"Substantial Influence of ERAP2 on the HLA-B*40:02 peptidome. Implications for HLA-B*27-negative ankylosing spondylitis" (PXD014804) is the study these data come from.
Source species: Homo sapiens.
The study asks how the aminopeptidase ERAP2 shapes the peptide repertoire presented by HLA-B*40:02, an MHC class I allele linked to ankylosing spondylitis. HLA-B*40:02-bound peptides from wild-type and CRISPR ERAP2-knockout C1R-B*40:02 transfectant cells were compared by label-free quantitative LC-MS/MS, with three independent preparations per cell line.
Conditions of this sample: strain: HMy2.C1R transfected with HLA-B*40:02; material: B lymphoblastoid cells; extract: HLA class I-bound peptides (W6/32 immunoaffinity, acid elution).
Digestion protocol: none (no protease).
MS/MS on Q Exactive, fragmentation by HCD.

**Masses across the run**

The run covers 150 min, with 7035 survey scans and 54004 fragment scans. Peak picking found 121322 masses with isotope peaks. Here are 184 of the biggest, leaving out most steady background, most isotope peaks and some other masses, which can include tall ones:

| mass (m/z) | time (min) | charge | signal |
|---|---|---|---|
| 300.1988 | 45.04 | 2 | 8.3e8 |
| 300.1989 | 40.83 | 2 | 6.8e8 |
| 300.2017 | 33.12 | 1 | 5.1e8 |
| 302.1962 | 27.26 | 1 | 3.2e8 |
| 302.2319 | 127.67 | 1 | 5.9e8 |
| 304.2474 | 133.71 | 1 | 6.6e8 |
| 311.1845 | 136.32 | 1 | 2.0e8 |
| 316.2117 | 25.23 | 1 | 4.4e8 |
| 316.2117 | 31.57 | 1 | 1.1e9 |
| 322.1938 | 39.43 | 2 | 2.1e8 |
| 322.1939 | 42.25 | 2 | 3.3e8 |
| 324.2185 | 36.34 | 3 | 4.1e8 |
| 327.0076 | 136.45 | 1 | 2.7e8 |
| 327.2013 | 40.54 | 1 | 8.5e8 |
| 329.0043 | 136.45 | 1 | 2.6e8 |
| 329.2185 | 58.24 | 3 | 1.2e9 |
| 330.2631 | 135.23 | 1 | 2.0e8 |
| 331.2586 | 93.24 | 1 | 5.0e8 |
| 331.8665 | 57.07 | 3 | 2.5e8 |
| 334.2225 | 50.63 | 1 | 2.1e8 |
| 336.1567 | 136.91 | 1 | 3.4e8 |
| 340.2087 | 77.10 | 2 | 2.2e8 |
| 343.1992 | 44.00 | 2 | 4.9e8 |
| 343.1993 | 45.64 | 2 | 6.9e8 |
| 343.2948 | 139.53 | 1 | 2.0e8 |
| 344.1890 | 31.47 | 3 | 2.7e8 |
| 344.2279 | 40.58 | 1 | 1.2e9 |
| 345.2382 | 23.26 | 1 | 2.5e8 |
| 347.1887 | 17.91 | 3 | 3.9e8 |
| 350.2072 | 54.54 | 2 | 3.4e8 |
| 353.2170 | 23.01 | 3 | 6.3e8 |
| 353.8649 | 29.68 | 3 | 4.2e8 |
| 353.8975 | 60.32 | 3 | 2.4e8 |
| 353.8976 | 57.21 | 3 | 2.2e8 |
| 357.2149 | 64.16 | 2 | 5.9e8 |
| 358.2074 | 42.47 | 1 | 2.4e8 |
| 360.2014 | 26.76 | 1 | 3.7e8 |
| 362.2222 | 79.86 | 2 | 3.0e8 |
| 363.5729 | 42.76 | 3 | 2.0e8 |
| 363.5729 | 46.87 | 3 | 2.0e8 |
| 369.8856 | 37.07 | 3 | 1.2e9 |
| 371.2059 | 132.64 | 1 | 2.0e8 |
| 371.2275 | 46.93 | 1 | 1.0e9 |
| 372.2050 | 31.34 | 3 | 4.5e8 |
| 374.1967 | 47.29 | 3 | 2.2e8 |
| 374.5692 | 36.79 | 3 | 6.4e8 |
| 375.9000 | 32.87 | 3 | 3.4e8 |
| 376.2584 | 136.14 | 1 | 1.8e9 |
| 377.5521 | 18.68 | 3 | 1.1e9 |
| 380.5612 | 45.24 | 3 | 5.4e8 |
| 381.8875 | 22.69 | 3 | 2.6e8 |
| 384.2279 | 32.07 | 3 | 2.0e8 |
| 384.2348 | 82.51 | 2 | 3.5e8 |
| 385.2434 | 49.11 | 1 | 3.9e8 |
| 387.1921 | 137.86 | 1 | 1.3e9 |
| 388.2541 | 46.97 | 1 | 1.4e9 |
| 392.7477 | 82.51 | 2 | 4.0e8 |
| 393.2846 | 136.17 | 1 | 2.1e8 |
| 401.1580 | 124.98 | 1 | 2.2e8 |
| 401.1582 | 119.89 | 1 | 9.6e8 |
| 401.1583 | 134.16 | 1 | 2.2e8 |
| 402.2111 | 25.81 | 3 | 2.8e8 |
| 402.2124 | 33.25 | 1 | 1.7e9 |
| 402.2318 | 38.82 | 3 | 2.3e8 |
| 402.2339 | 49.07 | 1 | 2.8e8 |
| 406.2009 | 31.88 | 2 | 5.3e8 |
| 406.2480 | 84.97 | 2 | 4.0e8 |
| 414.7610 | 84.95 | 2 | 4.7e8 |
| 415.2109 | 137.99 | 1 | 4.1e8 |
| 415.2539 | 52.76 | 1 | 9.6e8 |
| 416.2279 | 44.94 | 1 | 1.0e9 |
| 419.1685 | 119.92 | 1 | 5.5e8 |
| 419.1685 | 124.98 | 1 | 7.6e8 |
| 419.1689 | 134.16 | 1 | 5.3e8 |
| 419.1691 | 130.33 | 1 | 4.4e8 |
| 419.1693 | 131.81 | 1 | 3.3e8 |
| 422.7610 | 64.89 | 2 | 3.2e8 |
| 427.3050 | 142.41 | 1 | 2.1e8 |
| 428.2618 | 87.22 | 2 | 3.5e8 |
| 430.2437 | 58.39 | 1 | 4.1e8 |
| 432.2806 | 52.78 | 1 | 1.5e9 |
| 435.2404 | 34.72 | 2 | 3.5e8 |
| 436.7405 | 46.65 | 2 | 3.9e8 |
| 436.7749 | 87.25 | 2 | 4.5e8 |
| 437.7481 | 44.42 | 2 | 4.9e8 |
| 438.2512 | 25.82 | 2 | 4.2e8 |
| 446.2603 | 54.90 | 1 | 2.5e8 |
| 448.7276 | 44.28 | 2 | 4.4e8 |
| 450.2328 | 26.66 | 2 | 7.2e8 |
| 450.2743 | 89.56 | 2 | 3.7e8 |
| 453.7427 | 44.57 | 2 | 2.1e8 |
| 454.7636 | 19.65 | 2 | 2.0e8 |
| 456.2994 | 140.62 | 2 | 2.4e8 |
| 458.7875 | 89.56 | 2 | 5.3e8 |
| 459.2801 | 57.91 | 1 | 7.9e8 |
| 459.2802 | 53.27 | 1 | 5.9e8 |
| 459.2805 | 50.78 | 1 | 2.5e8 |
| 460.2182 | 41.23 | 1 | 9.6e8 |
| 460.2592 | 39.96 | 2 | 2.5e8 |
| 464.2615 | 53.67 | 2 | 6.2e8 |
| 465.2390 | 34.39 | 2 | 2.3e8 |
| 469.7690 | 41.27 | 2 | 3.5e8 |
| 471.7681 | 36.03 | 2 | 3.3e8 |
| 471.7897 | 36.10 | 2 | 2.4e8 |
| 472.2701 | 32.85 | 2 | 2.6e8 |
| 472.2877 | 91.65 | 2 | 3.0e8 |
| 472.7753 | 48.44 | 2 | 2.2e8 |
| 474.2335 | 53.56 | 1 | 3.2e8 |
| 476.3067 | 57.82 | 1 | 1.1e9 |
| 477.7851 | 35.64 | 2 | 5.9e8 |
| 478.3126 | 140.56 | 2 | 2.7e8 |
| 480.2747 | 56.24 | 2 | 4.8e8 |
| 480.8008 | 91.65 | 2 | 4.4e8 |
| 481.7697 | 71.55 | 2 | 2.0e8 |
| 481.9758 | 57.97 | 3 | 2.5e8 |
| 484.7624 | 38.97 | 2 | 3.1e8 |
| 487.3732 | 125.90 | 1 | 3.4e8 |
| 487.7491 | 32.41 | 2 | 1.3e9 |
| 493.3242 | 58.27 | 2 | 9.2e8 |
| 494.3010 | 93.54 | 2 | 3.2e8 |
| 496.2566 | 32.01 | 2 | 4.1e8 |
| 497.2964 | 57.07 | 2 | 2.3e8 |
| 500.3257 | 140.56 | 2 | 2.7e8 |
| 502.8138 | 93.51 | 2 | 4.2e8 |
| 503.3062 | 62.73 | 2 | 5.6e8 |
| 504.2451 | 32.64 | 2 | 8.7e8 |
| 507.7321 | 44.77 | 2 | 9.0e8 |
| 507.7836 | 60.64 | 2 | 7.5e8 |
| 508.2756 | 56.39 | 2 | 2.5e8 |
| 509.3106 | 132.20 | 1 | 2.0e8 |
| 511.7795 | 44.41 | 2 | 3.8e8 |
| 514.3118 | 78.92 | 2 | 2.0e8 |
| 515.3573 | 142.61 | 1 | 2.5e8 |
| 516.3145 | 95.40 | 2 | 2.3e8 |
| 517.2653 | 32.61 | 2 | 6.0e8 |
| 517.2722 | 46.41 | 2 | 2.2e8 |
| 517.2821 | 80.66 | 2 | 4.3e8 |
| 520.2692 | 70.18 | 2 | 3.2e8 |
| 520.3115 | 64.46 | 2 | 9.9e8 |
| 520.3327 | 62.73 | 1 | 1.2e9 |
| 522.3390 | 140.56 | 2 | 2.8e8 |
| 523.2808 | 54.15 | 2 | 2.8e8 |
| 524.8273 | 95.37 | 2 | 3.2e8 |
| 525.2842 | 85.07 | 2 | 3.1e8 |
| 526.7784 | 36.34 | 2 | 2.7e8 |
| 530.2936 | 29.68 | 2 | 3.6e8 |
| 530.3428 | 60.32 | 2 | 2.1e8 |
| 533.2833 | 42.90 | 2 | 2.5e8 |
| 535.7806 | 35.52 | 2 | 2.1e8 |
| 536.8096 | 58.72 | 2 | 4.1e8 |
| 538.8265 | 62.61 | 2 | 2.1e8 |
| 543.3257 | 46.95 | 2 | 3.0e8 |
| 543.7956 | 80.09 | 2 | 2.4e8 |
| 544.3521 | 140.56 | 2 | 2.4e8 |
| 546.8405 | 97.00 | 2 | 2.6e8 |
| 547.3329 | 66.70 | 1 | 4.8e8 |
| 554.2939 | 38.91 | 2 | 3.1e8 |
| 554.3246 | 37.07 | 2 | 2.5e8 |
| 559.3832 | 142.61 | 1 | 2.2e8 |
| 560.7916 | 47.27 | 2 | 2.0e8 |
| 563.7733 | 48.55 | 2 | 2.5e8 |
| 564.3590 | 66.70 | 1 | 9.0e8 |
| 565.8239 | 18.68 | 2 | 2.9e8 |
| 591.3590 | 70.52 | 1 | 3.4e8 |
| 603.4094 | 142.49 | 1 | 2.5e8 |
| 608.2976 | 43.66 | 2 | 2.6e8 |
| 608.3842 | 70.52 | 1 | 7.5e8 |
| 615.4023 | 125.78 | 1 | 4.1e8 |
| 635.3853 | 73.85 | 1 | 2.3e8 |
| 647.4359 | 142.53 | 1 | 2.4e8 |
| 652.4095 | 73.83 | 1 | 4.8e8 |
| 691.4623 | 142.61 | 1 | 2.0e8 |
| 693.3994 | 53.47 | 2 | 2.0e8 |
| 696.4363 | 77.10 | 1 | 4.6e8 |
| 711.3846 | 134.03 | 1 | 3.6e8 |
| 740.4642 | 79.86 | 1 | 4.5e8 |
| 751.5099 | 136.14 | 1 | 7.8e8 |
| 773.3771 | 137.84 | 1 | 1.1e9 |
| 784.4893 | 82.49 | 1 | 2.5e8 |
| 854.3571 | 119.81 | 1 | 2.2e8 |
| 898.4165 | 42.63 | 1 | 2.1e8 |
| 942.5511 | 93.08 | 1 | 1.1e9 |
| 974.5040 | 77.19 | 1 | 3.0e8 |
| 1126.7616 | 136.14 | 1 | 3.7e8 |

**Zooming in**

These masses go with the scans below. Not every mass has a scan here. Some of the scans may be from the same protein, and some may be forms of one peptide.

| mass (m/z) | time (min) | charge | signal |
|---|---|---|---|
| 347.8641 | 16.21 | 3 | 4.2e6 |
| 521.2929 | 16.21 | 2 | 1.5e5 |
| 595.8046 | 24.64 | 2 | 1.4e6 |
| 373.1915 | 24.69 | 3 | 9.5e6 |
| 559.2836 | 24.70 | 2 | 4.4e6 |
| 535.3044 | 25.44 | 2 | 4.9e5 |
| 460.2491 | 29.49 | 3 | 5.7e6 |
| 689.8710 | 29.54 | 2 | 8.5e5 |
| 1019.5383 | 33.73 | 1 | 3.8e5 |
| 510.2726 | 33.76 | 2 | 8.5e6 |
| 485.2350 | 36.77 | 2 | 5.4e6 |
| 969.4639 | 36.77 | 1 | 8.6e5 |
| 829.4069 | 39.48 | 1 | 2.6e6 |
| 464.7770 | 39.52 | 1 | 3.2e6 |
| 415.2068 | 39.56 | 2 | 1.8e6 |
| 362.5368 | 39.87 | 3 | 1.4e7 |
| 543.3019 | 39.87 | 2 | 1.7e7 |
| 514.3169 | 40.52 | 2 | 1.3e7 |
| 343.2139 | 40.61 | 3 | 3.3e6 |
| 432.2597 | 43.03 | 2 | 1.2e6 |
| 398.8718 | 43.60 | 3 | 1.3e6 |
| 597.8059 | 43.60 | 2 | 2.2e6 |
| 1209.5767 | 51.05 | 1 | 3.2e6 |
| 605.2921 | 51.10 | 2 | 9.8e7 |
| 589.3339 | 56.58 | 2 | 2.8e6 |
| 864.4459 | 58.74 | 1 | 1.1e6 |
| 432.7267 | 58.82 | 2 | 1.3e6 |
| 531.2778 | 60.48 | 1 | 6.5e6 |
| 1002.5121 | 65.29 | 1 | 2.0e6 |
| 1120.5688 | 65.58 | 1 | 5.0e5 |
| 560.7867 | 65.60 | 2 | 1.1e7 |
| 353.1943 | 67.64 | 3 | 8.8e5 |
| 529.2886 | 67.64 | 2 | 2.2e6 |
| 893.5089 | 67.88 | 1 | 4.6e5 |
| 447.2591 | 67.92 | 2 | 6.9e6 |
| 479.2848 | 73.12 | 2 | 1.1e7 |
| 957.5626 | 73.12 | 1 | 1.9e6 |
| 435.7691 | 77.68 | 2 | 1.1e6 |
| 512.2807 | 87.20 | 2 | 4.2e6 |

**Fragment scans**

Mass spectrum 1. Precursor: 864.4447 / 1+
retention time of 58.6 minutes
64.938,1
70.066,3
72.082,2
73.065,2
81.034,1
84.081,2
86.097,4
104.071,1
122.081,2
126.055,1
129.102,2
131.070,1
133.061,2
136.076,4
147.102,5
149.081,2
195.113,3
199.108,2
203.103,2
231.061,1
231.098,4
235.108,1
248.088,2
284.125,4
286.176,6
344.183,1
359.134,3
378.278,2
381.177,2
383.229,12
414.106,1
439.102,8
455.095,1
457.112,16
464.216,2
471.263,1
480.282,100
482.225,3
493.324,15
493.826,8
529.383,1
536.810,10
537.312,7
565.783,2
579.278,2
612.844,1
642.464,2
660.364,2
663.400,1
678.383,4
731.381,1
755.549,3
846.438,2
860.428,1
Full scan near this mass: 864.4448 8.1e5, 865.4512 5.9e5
Annotation: 70.07 (Imm-P), 86.10 (Imm-L/I), 195.11 (internal PP), 199.11 (internal PT), 284.13 (b3), 286.18 (y3), 383.23 (y4), 464.22 (b5-H2O), 480.28 (y5), 482.23 (b5), 579.28 (b6), 678.38 (y7), 846.44 (p-H2O)
Top hit: GEPTPPPGL [confident, 99%]
From: Kinesin-like protein KIFC1 (KIFC1, Q9BW19)

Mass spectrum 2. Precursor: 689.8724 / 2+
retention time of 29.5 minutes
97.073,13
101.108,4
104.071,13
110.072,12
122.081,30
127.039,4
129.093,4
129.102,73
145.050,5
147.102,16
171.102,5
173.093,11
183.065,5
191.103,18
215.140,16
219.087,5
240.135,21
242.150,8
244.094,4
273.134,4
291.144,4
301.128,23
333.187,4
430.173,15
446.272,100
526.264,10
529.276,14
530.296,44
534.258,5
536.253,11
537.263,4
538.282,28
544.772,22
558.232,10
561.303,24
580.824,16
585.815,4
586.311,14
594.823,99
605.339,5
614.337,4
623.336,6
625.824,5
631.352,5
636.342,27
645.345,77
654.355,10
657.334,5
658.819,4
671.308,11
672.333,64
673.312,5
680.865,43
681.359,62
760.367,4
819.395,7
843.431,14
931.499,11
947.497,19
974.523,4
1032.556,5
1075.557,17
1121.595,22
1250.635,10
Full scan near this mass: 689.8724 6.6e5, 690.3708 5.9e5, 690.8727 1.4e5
Annotation: 101.11 (a1), 173.09 (y2-H2O), 191.10 (y2), 215.14 (internal LT), 240.14 (b2-H2O), 242.15 (internal QL), 529.28 (b8-H2O²⁺), 534.26 (b4), 538.28 (b8²⁺), 561.30 (y9²⁺), 585.82 (b9-H2O²⁺), 586.31 (b9-NH3²⁺), 594.82 (b9²⁺), 625.82 (y10²⁺), 636.34 (b10-H2O²⁺), 645.35 (b10²⁺), 680.87 (p-H2O²⁺), 681.36 (p-NH3²⁺), 819.40 (b6), 947.50 (b7), 974.52 (y8), 1075.56 (b8), 1121.60 (y9), 1250.64 (y10)
Top hit: KEFEREKQLTA [confident, 99%]
From: Biogenesis of lysosome-related organelles complex 1 subunit 6 (BLOC1S6, Q9UL45)

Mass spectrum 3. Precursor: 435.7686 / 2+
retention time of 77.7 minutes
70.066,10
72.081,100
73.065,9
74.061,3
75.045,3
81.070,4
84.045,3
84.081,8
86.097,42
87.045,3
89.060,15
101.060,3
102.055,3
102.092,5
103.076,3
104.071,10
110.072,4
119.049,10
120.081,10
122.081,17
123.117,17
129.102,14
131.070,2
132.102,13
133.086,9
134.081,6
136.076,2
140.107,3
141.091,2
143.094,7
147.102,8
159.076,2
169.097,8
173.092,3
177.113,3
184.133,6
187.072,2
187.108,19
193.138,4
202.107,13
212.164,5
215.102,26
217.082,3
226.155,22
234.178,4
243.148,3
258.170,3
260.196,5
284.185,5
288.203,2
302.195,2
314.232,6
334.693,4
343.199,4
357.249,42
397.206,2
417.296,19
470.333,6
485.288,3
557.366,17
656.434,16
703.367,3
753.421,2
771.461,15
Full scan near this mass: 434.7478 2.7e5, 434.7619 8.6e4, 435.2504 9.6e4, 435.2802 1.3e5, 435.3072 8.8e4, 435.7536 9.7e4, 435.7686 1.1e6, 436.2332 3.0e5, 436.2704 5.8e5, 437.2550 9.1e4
Annotation: 70.07 (Imm-P), 72.08 (Imm-V), 84.08 (Imm-K-NH3), 86.10 (Imm-L/I), 132.10 (y1), 187.11 (a2), 215.10 (b2), 226.16 (internal PK), 260.20 (y2), 357.25 (y3), 470.33 (y4), 557.37 (y5), 656.43 (y6), 771.46 (y7)
Top hit: VDVSLPKL [confident, 99%]
From: Neuroblast differentiation-associated protein AHNAK (AHNAK, Q09666)

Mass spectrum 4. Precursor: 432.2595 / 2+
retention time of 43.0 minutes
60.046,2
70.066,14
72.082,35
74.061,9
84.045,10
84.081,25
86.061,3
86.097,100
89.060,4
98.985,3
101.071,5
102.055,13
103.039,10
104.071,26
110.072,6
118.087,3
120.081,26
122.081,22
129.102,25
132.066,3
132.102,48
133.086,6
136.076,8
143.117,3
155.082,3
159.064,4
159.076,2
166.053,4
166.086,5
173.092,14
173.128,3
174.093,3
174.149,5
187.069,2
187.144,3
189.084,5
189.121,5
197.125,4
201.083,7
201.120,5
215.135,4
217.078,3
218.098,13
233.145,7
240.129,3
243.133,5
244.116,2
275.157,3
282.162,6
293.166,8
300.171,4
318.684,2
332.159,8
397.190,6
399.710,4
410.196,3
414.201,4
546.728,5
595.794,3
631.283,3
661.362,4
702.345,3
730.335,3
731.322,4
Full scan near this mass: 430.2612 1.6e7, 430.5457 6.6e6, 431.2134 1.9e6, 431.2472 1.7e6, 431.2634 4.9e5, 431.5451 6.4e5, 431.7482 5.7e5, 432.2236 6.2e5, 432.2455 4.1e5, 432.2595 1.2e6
Annotation: none made
Top hit: unknown

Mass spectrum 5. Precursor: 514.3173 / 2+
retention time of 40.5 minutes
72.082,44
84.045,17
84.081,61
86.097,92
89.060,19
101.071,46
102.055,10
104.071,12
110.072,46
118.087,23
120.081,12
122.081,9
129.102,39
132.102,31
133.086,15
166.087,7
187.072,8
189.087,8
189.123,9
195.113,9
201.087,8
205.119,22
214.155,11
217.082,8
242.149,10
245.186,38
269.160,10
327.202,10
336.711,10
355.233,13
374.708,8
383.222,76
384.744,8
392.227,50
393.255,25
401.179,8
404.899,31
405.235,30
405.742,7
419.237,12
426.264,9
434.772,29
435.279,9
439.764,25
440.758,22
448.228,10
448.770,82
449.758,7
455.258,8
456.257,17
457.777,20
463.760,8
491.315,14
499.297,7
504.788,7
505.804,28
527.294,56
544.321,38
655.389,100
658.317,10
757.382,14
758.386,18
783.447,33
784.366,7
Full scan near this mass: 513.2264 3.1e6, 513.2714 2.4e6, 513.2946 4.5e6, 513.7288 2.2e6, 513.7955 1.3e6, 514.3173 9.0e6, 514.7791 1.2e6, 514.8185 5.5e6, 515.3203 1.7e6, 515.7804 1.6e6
Annotation: 72.08 (Imm-V), 84.05 (Imm-E-H2O), 84.08 (Imm-K-NH3), 86.10 (Imm-L/I), 101.07 (Imm-Q), 102.06 (Imm-E), 132.10 (y1), 201.09 (internal EA), 214.16 (internal QL-CO), 242.15 (internal QL), 245.19 (y2), 355.23 (y3-H2O), 383.22 (b7-H2O²⁺), 392.23 (b7²⁺), 439.76 (b8-H2O²⁺), 448.77 (b8²⁺), 456.26 (b4), 499.30 (a5), 505.80 (p-NH3²⁺), 527.29 (b5), 655.39 (b6), 783.45 (b7)
Top hit: REAVAKQLL [confident, 98%]
From: DNA-directed RNA polymerase I subunit RPA1 (POLR1A, O95602)

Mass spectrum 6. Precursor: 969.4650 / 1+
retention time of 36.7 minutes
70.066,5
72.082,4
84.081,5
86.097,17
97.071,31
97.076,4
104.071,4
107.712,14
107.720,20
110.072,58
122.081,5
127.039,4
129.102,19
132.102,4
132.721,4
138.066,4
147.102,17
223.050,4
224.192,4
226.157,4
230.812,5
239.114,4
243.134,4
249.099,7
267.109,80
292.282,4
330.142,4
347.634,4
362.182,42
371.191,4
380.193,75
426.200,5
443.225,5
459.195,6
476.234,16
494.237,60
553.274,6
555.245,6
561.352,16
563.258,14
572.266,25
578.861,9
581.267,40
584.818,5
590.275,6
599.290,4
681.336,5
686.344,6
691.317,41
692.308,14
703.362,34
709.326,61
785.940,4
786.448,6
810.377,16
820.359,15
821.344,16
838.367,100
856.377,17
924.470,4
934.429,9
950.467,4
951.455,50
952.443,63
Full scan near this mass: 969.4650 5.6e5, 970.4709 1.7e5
Annotation: 86.10 (Imm-L/I), 110.07 (Imm-H), 132.10 (y1), 239.11 (a2), 243.13 (y2-H2O), 267.11 (b2), 330.14 (internal NSQ), 371.19 (y3-H2O), 380.19 (b3), 443.23 (internal INSQ), 476.23 (y4), 494.24 (b4), 553.27 (a5), 563.26 (b5-H2O), 572.27 (y5-H2O), 581.27 (b5), 590.28 (y5), 681.34 (a6), 691.32 (b6-H2O), 703.36 (y6), 709.33 (b6), 810.38 (a7), 820.36 (b7-H2O), 821.34 (b7-NH3), 838.37 (b7), 951.46 (p-H2O), 952.44 (p-NH3)
Top hit: HEINSQEL [confident, 99%]
From: Nuclear pore complex protein Nup133 (NUP133, Q8WUM0)

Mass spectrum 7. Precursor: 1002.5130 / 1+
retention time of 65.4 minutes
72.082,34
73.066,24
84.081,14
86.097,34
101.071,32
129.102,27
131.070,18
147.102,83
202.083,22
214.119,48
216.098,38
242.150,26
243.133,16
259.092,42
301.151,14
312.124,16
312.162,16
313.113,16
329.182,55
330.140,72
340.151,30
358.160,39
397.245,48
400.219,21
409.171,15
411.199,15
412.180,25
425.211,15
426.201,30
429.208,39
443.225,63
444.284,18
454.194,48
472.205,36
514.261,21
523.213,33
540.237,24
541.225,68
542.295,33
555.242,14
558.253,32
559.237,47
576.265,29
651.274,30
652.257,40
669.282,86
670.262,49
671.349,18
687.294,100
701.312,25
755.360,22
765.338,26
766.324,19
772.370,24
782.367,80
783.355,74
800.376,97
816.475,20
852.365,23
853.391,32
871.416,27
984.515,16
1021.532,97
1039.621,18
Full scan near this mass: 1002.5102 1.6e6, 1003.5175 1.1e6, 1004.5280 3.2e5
Annotation: 72.08 (Imm-V), 86.10 (Imm-L/I), 101.07 (Imm-Q), 202.08 (internal NS), 214.12 (internal VN), 216.10 (internal SQ), 242.15 (internal QI), 259.09 (b2), 301.15 (internal VNS), 329.18 (internal SQI), 330.14 (internal NSQ), 358.16 (b3), 400.22 (internal SQIA), 429.21 (internal VNSQ), 443.23 (internal NSQI), 444.28 (y4), 454.19 (b4-H2O), 472.21 (b4), 541.23 (b5-H2O), 559.24 (b5), 669.28 (b6-H2O), 670.26 (b6-NH3), 687.29 (b6), 782.37 (b7-H2O), 783.36 (b7-NH3), 800.38 (b7), 871.42 (b8)
Top hit: EEVNSQIAL [confident, 99%]
From: U11/U12 small nuclear ribonucleoprotein 25 kDa protein (SNRNP25, Q9BV90)

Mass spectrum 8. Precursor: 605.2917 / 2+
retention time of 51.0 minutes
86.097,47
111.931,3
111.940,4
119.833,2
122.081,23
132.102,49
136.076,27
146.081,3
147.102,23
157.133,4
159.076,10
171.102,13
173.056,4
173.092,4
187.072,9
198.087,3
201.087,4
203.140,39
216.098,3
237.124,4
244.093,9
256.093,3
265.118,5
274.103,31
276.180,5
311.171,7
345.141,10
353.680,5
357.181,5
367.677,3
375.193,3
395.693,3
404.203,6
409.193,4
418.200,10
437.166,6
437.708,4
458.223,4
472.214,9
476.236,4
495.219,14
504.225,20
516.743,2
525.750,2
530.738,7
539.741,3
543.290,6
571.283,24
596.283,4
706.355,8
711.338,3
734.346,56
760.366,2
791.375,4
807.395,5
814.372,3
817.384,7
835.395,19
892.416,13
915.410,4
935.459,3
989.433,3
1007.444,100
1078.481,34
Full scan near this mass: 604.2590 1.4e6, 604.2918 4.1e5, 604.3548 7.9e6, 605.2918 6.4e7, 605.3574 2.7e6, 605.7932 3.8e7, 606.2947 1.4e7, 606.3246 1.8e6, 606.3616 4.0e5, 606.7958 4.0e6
Annotation: 86.10 (Imm-L/I), 132.10 (y1), 136.08 (Imm-Y), 159.08 (internal TG), 173.06 (internal GD), 173.09 (a2), 187.07 (internal DA), 201.09 (b2), 203.14 (y2), 237.12 (internal YT-CO), 244.09 (internal GDA), 256.09 (internal TGD-H2O), 265.12 (internal YT), 274.10 (internal TGD), 345.14 (internal TGDA), 357.18 (y4-H2O), 367.68 (b6²⁺), 409.19 (b7-H2O²⁺), 418.20 (b7²⁺), 437.17 (internal YTGD), 437.71 (b8-H2O²⁺), 458.22 (y5-H2O), 472.21 (b4), 476.24 (y5), 495.22 (b9-H2O²⁺), 504.23 (b9²⁺), 530.74 (b10-H2O²⁺), 539.74 (b10²⁺), 543.29 (a5), 571.28 (b5), 596.28 (p-H2O²⁺), 706.36 (a6), 734.35 (b6), 807.40 (a7), 817.38 (b7-H2O), 835.40 (b7), 892.42 (b8), 989.43 (b9-H2O), 1007.44 (b9), 1078.48 (b10)
Top hit: AERDVYTGDAL [confident, 99%]
From: Proteasome subunit beta type-1 (PSMB1, P20618)

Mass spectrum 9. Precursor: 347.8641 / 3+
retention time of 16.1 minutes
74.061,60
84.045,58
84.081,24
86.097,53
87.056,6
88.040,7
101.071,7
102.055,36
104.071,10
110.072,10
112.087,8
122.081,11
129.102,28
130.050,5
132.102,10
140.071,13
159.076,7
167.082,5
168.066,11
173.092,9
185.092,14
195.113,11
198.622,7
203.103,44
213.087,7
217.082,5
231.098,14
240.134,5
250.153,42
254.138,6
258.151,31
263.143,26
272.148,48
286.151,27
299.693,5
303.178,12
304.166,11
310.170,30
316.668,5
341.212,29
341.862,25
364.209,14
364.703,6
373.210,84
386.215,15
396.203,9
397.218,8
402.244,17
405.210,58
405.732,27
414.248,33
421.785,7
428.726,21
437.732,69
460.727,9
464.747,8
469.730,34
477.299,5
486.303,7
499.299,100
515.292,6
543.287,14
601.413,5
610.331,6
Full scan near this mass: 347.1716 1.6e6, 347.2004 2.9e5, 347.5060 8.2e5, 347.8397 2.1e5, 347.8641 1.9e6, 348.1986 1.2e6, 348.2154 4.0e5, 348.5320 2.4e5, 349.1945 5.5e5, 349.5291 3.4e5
Annotation: 84.05 (Imm-E-H2O), 84.08 (Imm-K-NH3), 86.10 (Imm-L/I), 87.06 (Imm-N), 102.06 (Imm-E), 112.09 (Imm-R-NH3), 132.10 (y1), 198.62 (b3-H2O²⁺), 250.15 (y4²⁺), 263.14 (b4-H2O²⁺), 272.15 (b4²⁺), 286.15 (b2), 341.86 (p-H2O³⁺), 397.22 (b3-NH3), 402.24 (y3), 414.25 (b3), 499.30 (y4), 515.29 (a4), 543.29 (b4), 610.33 (y5-H2O)
Top hit: REKEPNRL [confident, 99%]
From: Kinetochore protein NDC80 homolog (NDC80, O14777)

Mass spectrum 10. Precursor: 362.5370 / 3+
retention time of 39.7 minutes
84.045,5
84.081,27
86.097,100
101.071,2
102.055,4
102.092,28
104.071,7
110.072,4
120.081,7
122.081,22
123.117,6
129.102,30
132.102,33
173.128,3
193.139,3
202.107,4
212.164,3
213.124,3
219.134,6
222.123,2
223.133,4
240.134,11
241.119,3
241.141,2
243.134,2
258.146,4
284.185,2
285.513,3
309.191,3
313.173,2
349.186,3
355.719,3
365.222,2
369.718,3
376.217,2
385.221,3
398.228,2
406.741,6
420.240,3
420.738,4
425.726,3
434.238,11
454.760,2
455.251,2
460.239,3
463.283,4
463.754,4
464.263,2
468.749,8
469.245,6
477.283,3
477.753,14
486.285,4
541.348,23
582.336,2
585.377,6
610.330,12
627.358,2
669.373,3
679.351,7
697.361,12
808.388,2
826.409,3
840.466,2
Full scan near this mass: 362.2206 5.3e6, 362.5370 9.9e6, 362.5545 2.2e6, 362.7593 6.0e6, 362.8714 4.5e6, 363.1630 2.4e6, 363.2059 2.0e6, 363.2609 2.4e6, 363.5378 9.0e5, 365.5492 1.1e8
Annotation: 84.05 (Imm-E-H2O), 84.08 (Imm-K-NH3), 86.10 (Imm-L/I), 102.06 (Imm-E), 132.10 (y1), 219.13 (y2), 240.13 (b2-H2O), 241.12 (b2-NH3), 243.13 (internal LE), 258.15 (b2), 313.17 (b5²⁺), 369.72 (b6²⁺), 425.73 (b7-NH3²⁺), 434.24 (b7²⁺), 468.75 (b8-H2O²⁺), 469.25 (b4), 477.75 (b8²⁺), 610.33 (internal PNRLE), 697.36 (internal PNRLES)
Top hit: KEPNRLESL [confident, 99%]
From: Kinetochore protein NDC80 homolog (NDC80, O14777)

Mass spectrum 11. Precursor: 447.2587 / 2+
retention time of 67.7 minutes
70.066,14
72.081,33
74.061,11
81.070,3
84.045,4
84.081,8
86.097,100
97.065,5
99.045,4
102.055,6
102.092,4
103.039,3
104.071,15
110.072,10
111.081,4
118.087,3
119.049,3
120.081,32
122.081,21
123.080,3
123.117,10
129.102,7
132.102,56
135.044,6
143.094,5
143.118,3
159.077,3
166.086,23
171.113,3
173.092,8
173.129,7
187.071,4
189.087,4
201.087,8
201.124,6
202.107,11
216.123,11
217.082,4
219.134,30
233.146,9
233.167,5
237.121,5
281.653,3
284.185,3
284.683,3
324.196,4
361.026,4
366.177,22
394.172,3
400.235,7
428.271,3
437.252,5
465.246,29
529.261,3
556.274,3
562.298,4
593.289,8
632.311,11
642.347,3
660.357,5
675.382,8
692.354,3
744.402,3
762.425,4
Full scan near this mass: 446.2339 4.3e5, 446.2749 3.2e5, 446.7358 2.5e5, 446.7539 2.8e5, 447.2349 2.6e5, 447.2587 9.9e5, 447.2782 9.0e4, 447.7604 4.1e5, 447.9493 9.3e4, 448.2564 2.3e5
Annotation: 70.07 (Imm-P), 72.08 (Imm-V), 84.05 (Imm-E-H2O), 86.10 (Imm-L/I), 102.06 (Imm-E), 110.07 (Imm-H), 132.10 (y1), 201.12 (a2), 219.13 (y2), 281.65 (b5²⁺), 324.20 (y6-H2O²⁺), 366.18 (b3), 437.25 (a4), 465.25 (b4), 562.30 (b5), 675.38 (b6), 744.40 (b7-H2O)
Top hit: VEHVPLSL [probable, 95%]
From: Proteasome subunit beta type-1 (PSMB1, P20618)

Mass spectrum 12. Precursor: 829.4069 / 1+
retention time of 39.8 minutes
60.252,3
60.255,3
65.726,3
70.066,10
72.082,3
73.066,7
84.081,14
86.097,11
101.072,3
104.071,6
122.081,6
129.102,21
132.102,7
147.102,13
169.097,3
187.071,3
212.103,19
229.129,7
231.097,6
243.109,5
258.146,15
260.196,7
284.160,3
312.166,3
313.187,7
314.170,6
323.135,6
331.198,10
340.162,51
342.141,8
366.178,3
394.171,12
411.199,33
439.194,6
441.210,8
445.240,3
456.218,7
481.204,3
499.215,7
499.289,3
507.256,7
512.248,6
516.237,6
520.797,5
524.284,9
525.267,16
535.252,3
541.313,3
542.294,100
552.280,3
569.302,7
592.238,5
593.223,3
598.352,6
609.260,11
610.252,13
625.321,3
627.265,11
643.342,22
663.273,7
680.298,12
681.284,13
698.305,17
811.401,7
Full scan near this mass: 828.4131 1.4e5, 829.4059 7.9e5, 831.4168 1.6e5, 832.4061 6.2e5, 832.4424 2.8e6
Annotation: 70.07 (Imm-P), 86.10 (Imm-L/I), 101.07 (Imm-Q), 132.10 (y1), 187.07 (b2), 212.10 (internal PN), 231.10 (internal ET), 243.11 (internal NQ), 313.19 (y3-H2O), 331.20 (y3), 340.16 (internal PNQ), 411.20 (internal PNQA), 441.21 (internal TPNQ), 445.24 (y4), 481.20 (b5-H2O), 499.22 (b5), 525.27 (y5-NH3), 542.29 (y5), 609.26 (b6-H2O), 610.25 (b6-NH3), 643.34 (y6), 680.30 (b7-H2O), 681.28 (b7-NH3), 698.31 (b7), 811.40 (p-H2O)
Top hit: GETPNQAL [confident, 99%]
From: DNA excision repair protein ERCC-1 (ERCC1, P07992)

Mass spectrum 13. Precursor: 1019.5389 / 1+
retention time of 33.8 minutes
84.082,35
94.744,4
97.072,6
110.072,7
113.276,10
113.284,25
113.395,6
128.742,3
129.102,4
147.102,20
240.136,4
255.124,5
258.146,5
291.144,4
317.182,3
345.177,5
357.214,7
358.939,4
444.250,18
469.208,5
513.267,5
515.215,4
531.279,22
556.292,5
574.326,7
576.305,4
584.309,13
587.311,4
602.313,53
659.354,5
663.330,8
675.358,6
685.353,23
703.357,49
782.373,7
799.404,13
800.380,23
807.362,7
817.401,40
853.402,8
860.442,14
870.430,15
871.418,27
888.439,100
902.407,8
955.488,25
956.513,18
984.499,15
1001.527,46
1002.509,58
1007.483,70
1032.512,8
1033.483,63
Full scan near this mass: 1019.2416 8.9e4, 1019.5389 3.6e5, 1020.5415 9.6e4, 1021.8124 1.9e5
Annotation: 84.08 (Imm-K-NH3), 258.15 (b2), 317.18 (y3), 345.18 (internal VSSA), 357.21 (b3), 444.25 (b4), 513.27 (b5-H2O), 531.28 (b5), 576.31 (y6), 584.31 (b6-H2O), 602.31 (b6), 663.33 (y7), 685.35 (b7-H2O), 703.36 (b7), 799.40 (b8-H2O), 800.38 (b8-NH3), 817.40 (b8), 870.43 (b9-H2O), 871.42 (b9-NH3), 888.44 (b9), 1001.53 (p-H2O), 1002.51 (p-NH3)
Top hit: KEVSSATNAL [confident, 99%]
From: U1 small nuclear ribonucleoprotein A (SNRPA, P09012)

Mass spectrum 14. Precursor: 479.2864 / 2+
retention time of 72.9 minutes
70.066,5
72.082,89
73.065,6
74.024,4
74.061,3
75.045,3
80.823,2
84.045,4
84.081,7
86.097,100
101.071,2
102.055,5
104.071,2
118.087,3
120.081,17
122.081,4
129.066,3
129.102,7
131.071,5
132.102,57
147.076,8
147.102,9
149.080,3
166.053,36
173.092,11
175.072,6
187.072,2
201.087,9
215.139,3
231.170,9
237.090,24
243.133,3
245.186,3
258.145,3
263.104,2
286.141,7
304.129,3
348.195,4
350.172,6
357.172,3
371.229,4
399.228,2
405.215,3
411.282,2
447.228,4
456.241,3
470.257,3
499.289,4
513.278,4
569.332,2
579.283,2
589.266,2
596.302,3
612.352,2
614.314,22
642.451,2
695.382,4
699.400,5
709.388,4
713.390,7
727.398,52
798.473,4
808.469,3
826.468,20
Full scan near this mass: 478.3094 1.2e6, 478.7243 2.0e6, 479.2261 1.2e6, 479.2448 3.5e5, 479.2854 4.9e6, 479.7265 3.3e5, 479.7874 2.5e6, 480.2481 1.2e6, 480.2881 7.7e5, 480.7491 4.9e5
Annotation: 72.08 (Imm-V), 84.05 (Imm-E-H2O), 84.08 (Imm-K-NH3), 86.10 (Imm-L/I), 101.07 (internal GA-CO), 102.06 (Imm-E), 129.07 (internal GA), 132.10 (y1), 187.07 (internal AD), 215.14 (internal EI-CO), 231.17 (y2), 243.13 (internal EI), 258.15 (b2), 371.23 (b3), 499.29 (b5), 569.33 (y6-H2O), 596.30 (b6-H2O), 614.31 (b6), 699.40 (a7), 709.39 (b7-H2O), 727.40 (b7), 798.47 (a8), 826.47 (b8)
Top hit: KEIGADLVL [confident, 99%]
From: Sorbitol dehydrogenase (SORD, Q00796)

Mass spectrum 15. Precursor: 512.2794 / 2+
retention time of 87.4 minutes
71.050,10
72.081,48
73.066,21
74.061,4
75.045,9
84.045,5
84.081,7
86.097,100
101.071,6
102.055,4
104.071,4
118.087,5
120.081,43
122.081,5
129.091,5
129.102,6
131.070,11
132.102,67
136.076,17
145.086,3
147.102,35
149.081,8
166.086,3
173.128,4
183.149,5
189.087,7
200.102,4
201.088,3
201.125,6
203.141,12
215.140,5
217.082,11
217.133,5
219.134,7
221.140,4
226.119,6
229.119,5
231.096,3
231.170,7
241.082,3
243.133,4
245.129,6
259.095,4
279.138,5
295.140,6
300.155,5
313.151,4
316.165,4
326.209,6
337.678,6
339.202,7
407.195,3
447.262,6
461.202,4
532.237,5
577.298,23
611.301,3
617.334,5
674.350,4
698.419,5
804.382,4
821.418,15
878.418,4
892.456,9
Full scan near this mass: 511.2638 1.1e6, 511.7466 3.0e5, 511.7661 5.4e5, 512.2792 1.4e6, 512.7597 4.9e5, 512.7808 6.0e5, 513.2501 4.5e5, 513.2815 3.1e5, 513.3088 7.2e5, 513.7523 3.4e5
Annotation: 84.08 (Imm-K-NH3), 86.10 (Imm-L/I), 120.08 (Imm-F), 132.10 (y1), 136.08 (Imm-Y), 201.13 (internal DL-CO), 203.14 (y2), 217.13 (internal PF-CO), 226.12 (b2-H2O), 229.12 (internal DL), 245.13 (internal PF), 316.17 (internal PFA), 337.68 (b6²⁺), 339.20 (b3-H2O), 447.26 (y4), 577.30 (b5), 674.35 (b6), 821.42 (b7), 892.46 (b8)
Top hit: KDLGYPFAL [probable, 95%]
From: Kinetochore protein NDC80 homolog (NDC80, O14777)

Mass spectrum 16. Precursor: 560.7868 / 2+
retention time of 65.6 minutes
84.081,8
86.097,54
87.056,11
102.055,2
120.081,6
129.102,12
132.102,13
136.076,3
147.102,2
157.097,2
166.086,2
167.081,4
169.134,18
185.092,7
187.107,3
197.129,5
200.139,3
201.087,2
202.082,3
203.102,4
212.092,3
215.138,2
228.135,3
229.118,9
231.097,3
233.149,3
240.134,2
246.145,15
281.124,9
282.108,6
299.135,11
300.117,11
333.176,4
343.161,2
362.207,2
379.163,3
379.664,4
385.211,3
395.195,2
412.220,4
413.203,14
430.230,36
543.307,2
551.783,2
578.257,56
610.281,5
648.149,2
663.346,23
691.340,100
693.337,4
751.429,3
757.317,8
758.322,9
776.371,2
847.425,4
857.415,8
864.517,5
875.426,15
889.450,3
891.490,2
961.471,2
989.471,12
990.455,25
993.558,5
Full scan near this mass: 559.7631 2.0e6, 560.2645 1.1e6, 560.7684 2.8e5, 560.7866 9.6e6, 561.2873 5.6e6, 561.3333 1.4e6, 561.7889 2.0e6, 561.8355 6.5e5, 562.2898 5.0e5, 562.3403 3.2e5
Annotation: 86.10 (Imm-L/I), 87.06 (Imm-N), 102.06 (Imm-E), 132.10 (y1), 136.08 (Imm-Y), 157.10 (internal PS-CO), 167.08 (internal PS-H2O), 185.09 (internal PS), 202.08 (internal SN), 228.14 (y2-H2O), 229.12 (y2-NH3), 246.15 (y2), 281.12 (internal PSN-H2O), 299.14 (internal PSN), 333.18 (y3), 412.22 (y4-H2O), 413.20 (y4-NH3), 430.23 (y4), 551.78 (p-H2O²⁺), 578.26 (b4), 663.35 (a5), 691.34 (b5), 847.43 (a7), 857.42 (b7-H2O), 875.43 (b7), 961.47 (a8), 989.47 (b8)
Top hit: REYEIPSNL [confident, 99%]
From: Nuclear pore complex protein Nup133 (NUP133, Q8WUM0)

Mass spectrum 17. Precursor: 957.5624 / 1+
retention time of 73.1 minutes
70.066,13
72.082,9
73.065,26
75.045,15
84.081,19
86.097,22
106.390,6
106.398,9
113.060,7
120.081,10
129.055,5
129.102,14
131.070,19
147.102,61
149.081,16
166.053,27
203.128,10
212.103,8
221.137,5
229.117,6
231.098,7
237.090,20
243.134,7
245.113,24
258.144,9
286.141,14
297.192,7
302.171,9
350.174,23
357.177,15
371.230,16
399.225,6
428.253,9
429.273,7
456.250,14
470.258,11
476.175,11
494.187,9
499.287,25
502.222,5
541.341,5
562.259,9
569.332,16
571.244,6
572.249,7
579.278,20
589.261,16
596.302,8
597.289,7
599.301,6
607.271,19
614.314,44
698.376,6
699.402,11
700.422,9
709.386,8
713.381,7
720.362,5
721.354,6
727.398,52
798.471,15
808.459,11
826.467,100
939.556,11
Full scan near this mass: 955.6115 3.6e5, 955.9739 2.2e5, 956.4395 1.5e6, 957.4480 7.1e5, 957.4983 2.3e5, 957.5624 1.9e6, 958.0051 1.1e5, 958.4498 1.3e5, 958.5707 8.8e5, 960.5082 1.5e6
Same neutral mass as scan 14, at another charge and at about the same time. Shared peaks include that scan's b2, b3, b5, b6, b7 and b8.
Annotation: 72.08 (Imm-V), 84.08 (Imm-K-NH3), 86.10 (Imm-L/I), 258.14 (b2), 357.18 (internal IGAD), 371.23 (b3), 399.23 (internal ADLV), 428.25 (b4), 499.29 (b5), 569.33 (y6-H2O), 596.30 (b6-H2O), 597.29 (b6-NH3), 614.31 (b6), 699.40 (a7), 700.42 (y7), 709.39 (b7-H2O), 727.40 (b7), 798.47 (a8), 808.46 (b8-H2O), 826.47 (b8), 939.56 (p-H2O)
Top hit: KEIGADLVL [confident, 99%]
From: Sorbitol dehydrogenase (SORD, Q00796)

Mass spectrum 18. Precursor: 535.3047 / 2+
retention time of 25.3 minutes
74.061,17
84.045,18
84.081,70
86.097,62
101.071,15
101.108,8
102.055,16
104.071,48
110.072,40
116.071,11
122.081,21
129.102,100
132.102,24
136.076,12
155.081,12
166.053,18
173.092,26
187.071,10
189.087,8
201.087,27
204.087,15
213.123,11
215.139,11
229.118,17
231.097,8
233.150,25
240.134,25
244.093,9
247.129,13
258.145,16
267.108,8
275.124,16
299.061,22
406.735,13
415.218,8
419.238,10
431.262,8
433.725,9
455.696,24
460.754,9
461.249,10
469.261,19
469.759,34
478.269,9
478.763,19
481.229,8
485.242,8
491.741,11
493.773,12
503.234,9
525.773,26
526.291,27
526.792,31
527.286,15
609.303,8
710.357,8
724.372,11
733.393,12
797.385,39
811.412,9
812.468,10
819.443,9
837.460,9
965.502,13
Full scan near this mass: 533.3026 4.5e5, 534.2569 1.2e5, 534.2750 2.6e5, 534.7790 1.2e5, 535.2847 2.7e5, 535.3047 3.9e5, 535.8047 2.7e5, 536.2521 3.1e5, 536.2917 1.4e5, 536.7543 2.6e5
Annotation: 74.06 (Imm-T), 84.05 (Imm-E-H2O), 84.08 (Imm-K-NH3), 86.10 (Imm-L/I), 101.11 (a1), 102.06 (Imm-E), 110.07 (Imm-H), 132.10 (y1), 215.14 (y2-H2O), 233.15 (y2), 240.13 (b2-H2O), 258.15 (b2), 406.74 (y7²⁺), 419.24 (b7²⁺), 460.75 (b8-H2O²⁺), 461.25 (b8-NH3²⁺), 469.76 (b8²⁺), 526.29 (p-H2O²⁺), 526.79 (p-NH3²⁺), 724.37 (b6), 812.47 (y7), 819.44 (b7-H2O), 837.46 (b7)
Top hit: KEHNSKLTI [confident, 99%]
From: DNA-directed RNA polymerase I subunit RPA1 (POLR1A, O95602)

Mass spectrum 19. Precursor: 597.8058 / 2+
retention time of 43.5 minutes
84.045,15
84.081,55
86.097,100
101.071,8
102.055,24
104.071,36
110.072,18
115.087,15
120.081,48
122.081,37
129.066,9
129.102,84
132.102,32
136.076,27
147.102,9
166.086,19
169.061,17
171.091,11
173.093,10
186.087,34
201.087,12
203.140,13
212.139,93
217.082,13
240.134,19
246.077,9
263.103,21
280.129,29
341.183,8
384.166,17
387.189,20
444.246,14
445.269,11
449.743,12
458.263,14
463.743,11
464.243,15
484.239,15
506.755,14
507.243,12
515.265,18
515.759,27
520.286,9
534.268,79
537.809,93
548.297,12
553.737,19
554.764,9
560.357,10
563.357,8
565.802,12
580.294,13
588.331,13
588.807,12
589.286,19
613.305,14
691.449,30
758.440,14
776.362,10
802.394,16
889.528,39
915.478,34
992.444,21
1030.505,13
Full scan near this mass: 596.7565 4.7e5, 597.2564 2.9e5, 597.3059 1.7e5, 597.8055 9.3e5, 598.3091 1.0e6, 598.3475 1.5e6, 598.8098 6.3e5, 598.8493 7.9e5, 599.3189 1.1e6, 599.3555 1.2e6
Annotation: 84.05 (Imm-E-H2O), 84.08 (Imm-K-NH3), 86.10 (Imm-L/I), 102.06 (Imm-E), 120.08 (Imm-F), 166.09 (y1), 240.13 (b2-H2O), 263.10 (y2-NH3), 280.13 (y2), 506.76 (b9-NH3²⁺), 515.27 (b9²⁺), 589.29 (p-NH3²⁺), 802.39 (b7), 915.48 (b8)
Top hit: KEKTGEEINF [probable, 90%]
From: Double-strand break repair protein MRE11 (MRE11, P49959)

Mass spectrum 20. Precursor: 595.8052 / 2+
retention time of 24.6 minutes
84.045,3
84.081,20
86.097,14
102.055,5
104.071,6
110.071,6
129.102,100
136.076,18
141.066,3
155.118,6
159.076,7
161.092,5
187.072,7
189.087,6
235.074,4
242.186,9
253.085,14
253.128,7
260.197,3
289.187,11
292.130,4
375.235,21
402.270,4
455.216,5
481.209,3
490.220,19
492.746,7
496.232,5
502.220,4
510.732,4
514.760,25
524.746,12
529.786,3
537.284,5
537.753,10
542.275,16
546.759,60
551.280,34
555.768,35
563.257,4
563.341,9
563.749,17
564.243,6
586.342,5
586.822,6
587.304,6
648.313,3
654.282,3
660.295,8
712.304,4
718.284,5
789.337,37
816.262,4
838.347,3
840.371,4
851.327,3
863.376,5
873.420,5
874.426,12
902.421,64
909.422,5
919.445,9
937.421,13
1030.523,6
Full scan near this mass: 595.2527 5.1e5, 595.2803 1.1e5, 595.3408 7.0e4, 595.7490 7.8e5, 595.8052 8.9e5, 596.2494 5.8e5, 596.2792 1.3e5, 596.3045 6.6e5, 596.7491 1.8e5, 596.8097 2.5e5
Annotation: 84.05 (Imm-E-H2O), 84.08 (Imm-K-NH3), 86.10 (Imm-L/I), 102.06 (Imm-E), 161.09 (y2), 289.19 (y3), 402.27 (y4), 542.28 (b10-H2O²⁺), 551.28 (b10²⁺), 660.30 (b6), 789.34 (b7), 874.43 (a8), 902.42 (b8), 1030.52 (b9)
Top hit: REASSEELKAA [confident, 99%]
From: DnaJ homolog subfamily C member 11 (DNAJC11, Q9NVH1)

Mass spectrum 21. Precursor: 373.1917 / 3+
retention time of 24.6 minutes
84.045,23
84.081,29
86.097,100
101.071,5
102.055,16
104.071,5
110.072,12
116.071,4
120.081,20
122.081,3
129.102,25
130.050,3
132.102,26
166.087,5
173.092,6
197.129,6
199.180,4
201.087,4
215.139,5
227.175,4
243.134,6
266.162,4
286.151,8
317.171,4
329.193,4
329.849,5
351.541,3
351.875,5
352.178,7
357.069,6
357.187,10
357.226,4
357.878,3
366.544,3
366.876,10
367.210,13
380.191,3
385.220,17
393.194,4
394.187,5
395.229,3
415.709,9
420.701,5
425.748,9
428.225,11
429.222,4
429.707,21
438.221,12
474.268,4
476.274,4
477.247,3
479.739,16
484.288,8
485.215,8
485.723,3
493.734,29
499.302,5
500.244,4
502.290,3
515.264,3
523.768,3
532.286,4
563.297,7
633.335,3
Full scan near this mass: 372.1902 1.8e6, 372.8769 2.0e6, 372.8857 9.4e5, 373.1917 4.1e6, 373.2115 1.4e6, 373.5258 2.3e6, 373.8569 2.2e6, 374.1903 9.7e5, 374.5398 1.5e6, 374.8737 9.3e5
Annotation: 84.05 (Imm-E-H2O), 86.10 (Imm-L/I), 102.06 (Imm-E), 132.10 (y1), 173.09 (a2), 201.09 (b2), 329.19 (a3), 357.19 (b3), 474.27 (y4), 485.22 (b9-NH3²⁺), 493.73 (b9²⁺), 515.26 (b5), 523.77 (y9²⁺)
Top hit: AERSAEEGRL [probable, 95%]
From: NAD-dependent protein deacetylase sirtuin-7 (SIRT7, Q9NRC8)
Another precursor seems to contribute: REVVTHKTF (3+, m/z 372.88): 166.09 (y1), 286.15 (b2), 385.22 (b3), 395.23 (y3), 484.29 (b4), 532.29 (y4), 633.34 (y5)

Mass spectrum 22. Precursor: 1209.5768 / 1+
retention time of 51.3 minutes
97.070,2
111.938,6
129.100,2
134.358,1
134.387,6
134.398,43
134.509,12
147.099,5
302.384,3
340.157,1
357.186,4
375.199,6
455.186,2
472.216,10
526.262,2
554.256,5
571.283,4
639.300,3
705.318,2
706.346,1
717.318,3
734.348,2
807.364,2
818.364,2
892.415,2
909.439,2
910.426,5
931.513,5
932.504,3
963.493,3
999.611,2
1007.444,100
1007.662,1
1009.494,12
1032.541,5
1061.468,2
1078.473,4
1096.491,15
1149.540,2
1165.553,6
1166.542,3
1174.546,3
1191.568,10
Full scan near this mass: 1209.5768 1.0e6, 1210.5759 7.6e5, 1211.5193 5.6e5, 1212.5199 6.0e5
Same neutral mass as scan 8, at another charge and at about the same time. Recurring here: scan 8's b4, b5, b6, b8, b9 and b10.
Annotation: 357.19 (b3), 472.22 (b4), 554.26 (b5-NH3), 571.28 (b5), 639.30 (y6), 706.35 (a6), 717.32 (b6-NH3), 734.35 (b6), 818.36 (b7-NH3), 892.42 (b8), 1007.44 (b9), 1009.49 (y9), 1078.47 (b10), 1191.57 (p-H2O)
Top hit: AERDVYTGDAL [confident, 99%]
From: Proteasome subunit beta type-1 (PSMB1, P20618)

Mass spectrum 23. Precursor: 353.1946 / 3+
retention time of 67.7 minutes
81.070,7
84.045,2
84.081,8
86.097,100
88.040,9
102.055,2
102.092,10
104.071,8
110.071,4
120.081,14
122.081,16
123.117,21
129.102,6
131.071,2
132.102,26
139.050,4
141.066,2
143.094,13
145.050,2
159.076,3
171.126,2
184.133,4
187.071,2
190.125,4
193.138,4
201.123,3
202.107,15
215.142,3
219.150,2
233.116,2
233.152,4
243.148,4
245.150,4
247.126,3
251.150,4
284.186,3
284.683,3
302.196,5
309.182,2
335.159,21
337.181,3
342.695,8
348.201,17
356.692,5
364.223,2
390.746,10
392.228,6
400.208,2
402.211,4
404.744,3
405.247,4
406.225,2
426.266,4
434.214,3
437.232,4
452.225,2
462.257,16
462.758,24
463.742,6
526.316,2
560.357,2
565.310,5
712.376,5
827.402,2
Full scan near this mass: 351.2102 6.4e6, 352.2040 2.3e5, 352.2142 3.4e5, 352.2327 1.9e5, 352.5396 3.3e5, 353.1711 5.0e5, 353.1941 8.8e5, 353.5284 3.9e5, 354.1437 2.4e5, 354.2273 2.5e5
Annotation: 84.05 (Imm-E-H2O), 84.08 (Imm-K-NH3), 86.10 (Imm-L/I), 88.04 (Imm-D), 102.06 (Imm-E), 110.07 (Imm-H), 120.08 (Imm-F), 132.10 (y1), 159.08 (a2), 187.07 (b2), 247.13 (y2), 356.69 (b6²⁺), 406.23 (b7²⁺), 434.21 (b4-H2O), 452.23 (b4), 463.74 (b8²⁺), 526.32 (internal KHLF), 565.31 (b5), 712.38 (b6)
Top hit: GEKHLFVDL [confident, 99%]
From: DNA-directed primase/polymerase protein (PRIMPOL, Q96LW4)

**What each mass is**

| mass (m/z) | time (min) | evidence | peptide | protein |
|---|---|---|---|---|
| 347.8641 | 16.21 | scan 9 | REKEPNRL | NDC80 |
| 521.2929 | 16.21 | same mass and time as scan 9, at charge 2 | REKEPNRL | NDC80 |
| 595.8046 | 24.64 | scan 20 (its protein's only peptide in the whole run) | REASSEELKAA | DNAJC11 (rests on one peptide) |
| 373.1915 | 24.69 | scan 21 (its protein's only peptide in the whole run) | AERSAEEGRL | SIRT7 (rests on one peptide) |
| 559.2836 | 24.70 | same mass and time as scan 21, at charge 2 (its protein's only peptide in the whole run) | AERSAEEGRL | SIRT7 (rests on one peptide) |
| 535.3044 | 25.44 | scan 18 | KEHNSKLTI | POLR1A |
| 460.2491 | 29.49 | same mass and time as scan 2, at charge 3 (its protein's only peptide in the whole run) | KEFEREKQLTA | BLOC1S6 (rests on one peptide) |
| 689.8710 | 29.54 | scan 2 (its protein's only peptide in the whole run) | KEFEREKQLTA | BLOC1S6 (rests on one peptide) |
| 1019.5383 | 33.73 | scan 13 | KEVSSATNAL | SNRPA |
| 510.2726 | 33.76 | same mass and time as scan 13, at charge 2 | KEVSSATNAL | SNRPA |
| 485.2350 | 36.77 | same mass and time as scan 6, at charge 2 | HEINSQEL | NUP133 |
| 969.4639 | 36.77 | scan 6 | HEINSQEL | NUP133 |
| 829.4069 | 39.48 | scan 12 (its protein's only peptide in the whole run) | GETPNQAL | ERCC1 (rests on one peptide) |
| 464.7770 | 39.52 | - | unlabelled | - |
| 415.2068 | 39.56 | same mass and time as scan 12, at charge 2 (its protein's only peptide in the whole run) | GETPNQAL | ERCC1 (rests on one peptide) |
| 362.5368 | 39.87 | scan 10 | KEPNRLESL | NDC80 |
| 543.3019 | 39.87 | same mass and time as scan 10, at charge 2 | KEPNRLESL | NDC80 |
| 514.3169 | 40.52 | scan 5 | REAVAKQLL | POLR1A |
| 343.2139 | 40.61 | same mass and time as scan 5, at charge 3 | REAVAKQLL | POLR1A |
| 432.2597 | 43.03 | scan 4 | unlabelled | - |
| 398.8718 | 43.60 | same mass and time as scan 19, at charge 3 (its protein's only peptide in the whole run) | KEKTGEEINF | MRE11 (rests on one peptide) |
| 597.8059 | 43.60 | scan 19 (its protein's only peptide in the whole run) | KEKTGEEINF | MRE11 (rests on one peptide) |
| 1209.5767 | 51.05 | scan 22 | AERDVYTGDAL | PSMB1 |
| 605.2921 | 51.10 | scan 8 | AERDVYTGDAL | PSMB1 |
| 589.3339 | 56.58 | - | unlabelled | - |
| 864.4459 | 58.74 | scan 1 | GEPTPPPGL | KIFC1 |
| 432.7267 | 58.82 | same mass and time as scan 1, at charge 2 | GEPTPPPGL | KIFC1 |
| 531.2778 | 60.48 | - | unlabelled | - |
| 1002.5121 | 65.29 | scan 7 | EEVNSQIAL | SNRNP25 |
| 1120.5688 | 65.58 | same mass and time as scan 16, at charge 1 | REYEIPSNL | NUP133 |
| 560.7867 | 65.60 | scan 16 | REYEIPSNL | NUP133 |
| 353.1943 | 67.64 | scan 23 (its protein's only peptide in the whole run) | GEKHLFVDL | PRIMPOL (rests on one peptide) |
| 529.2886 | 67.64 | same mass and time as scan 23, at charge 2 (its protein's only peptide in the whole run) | GEKHLFVDL | PRIMPOL (rests on one peptide) |
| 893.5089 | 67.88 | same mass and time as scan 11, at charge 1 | VEHVPLSL | PSMB1 |
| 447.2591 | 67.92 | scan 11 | VEHVPLSL | PSMB1 |
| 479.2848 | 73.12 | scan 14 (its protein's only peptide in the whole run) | KEIGADLVL | SORD (rests on one peptide) |
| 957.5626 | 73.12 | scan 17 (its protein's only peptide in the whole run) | KEIGADLVL | SORD (rests on one peptide) |
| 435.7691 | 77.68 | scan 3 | VDVSLPKL | AHNAK |
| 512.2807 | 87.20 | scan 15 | KDLGYPFAL | NDC80 |

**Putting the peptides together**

- Scans 5 and 18: 2 peptides of DNA-directed RNA polymerase I subunit RPA1 (POLR1A, O95602). These scans cover residues 217-225 and 515-523 of its 1720 residues.
- Scans 6 and 16: 2 peptides of Nuclear pore complex protein Nup133 (NUP133, Q8WUM0). These scans cover residues 675-683 and 939-946 of its 1156 residues.
- Scans 8, 11 and 22: 2 peptides of Proteasome subunit beta type-1 (PSMB1, P20618). These scans cover residues 189-196 and 211-221 of its 241 residues.
- Scans 9, 10 and 15: 3 peptides of Kinetochore protein NDC80 homolog (NDC80, O14777). These scans cover residues 156-164 and 286-296 of its 642 residues.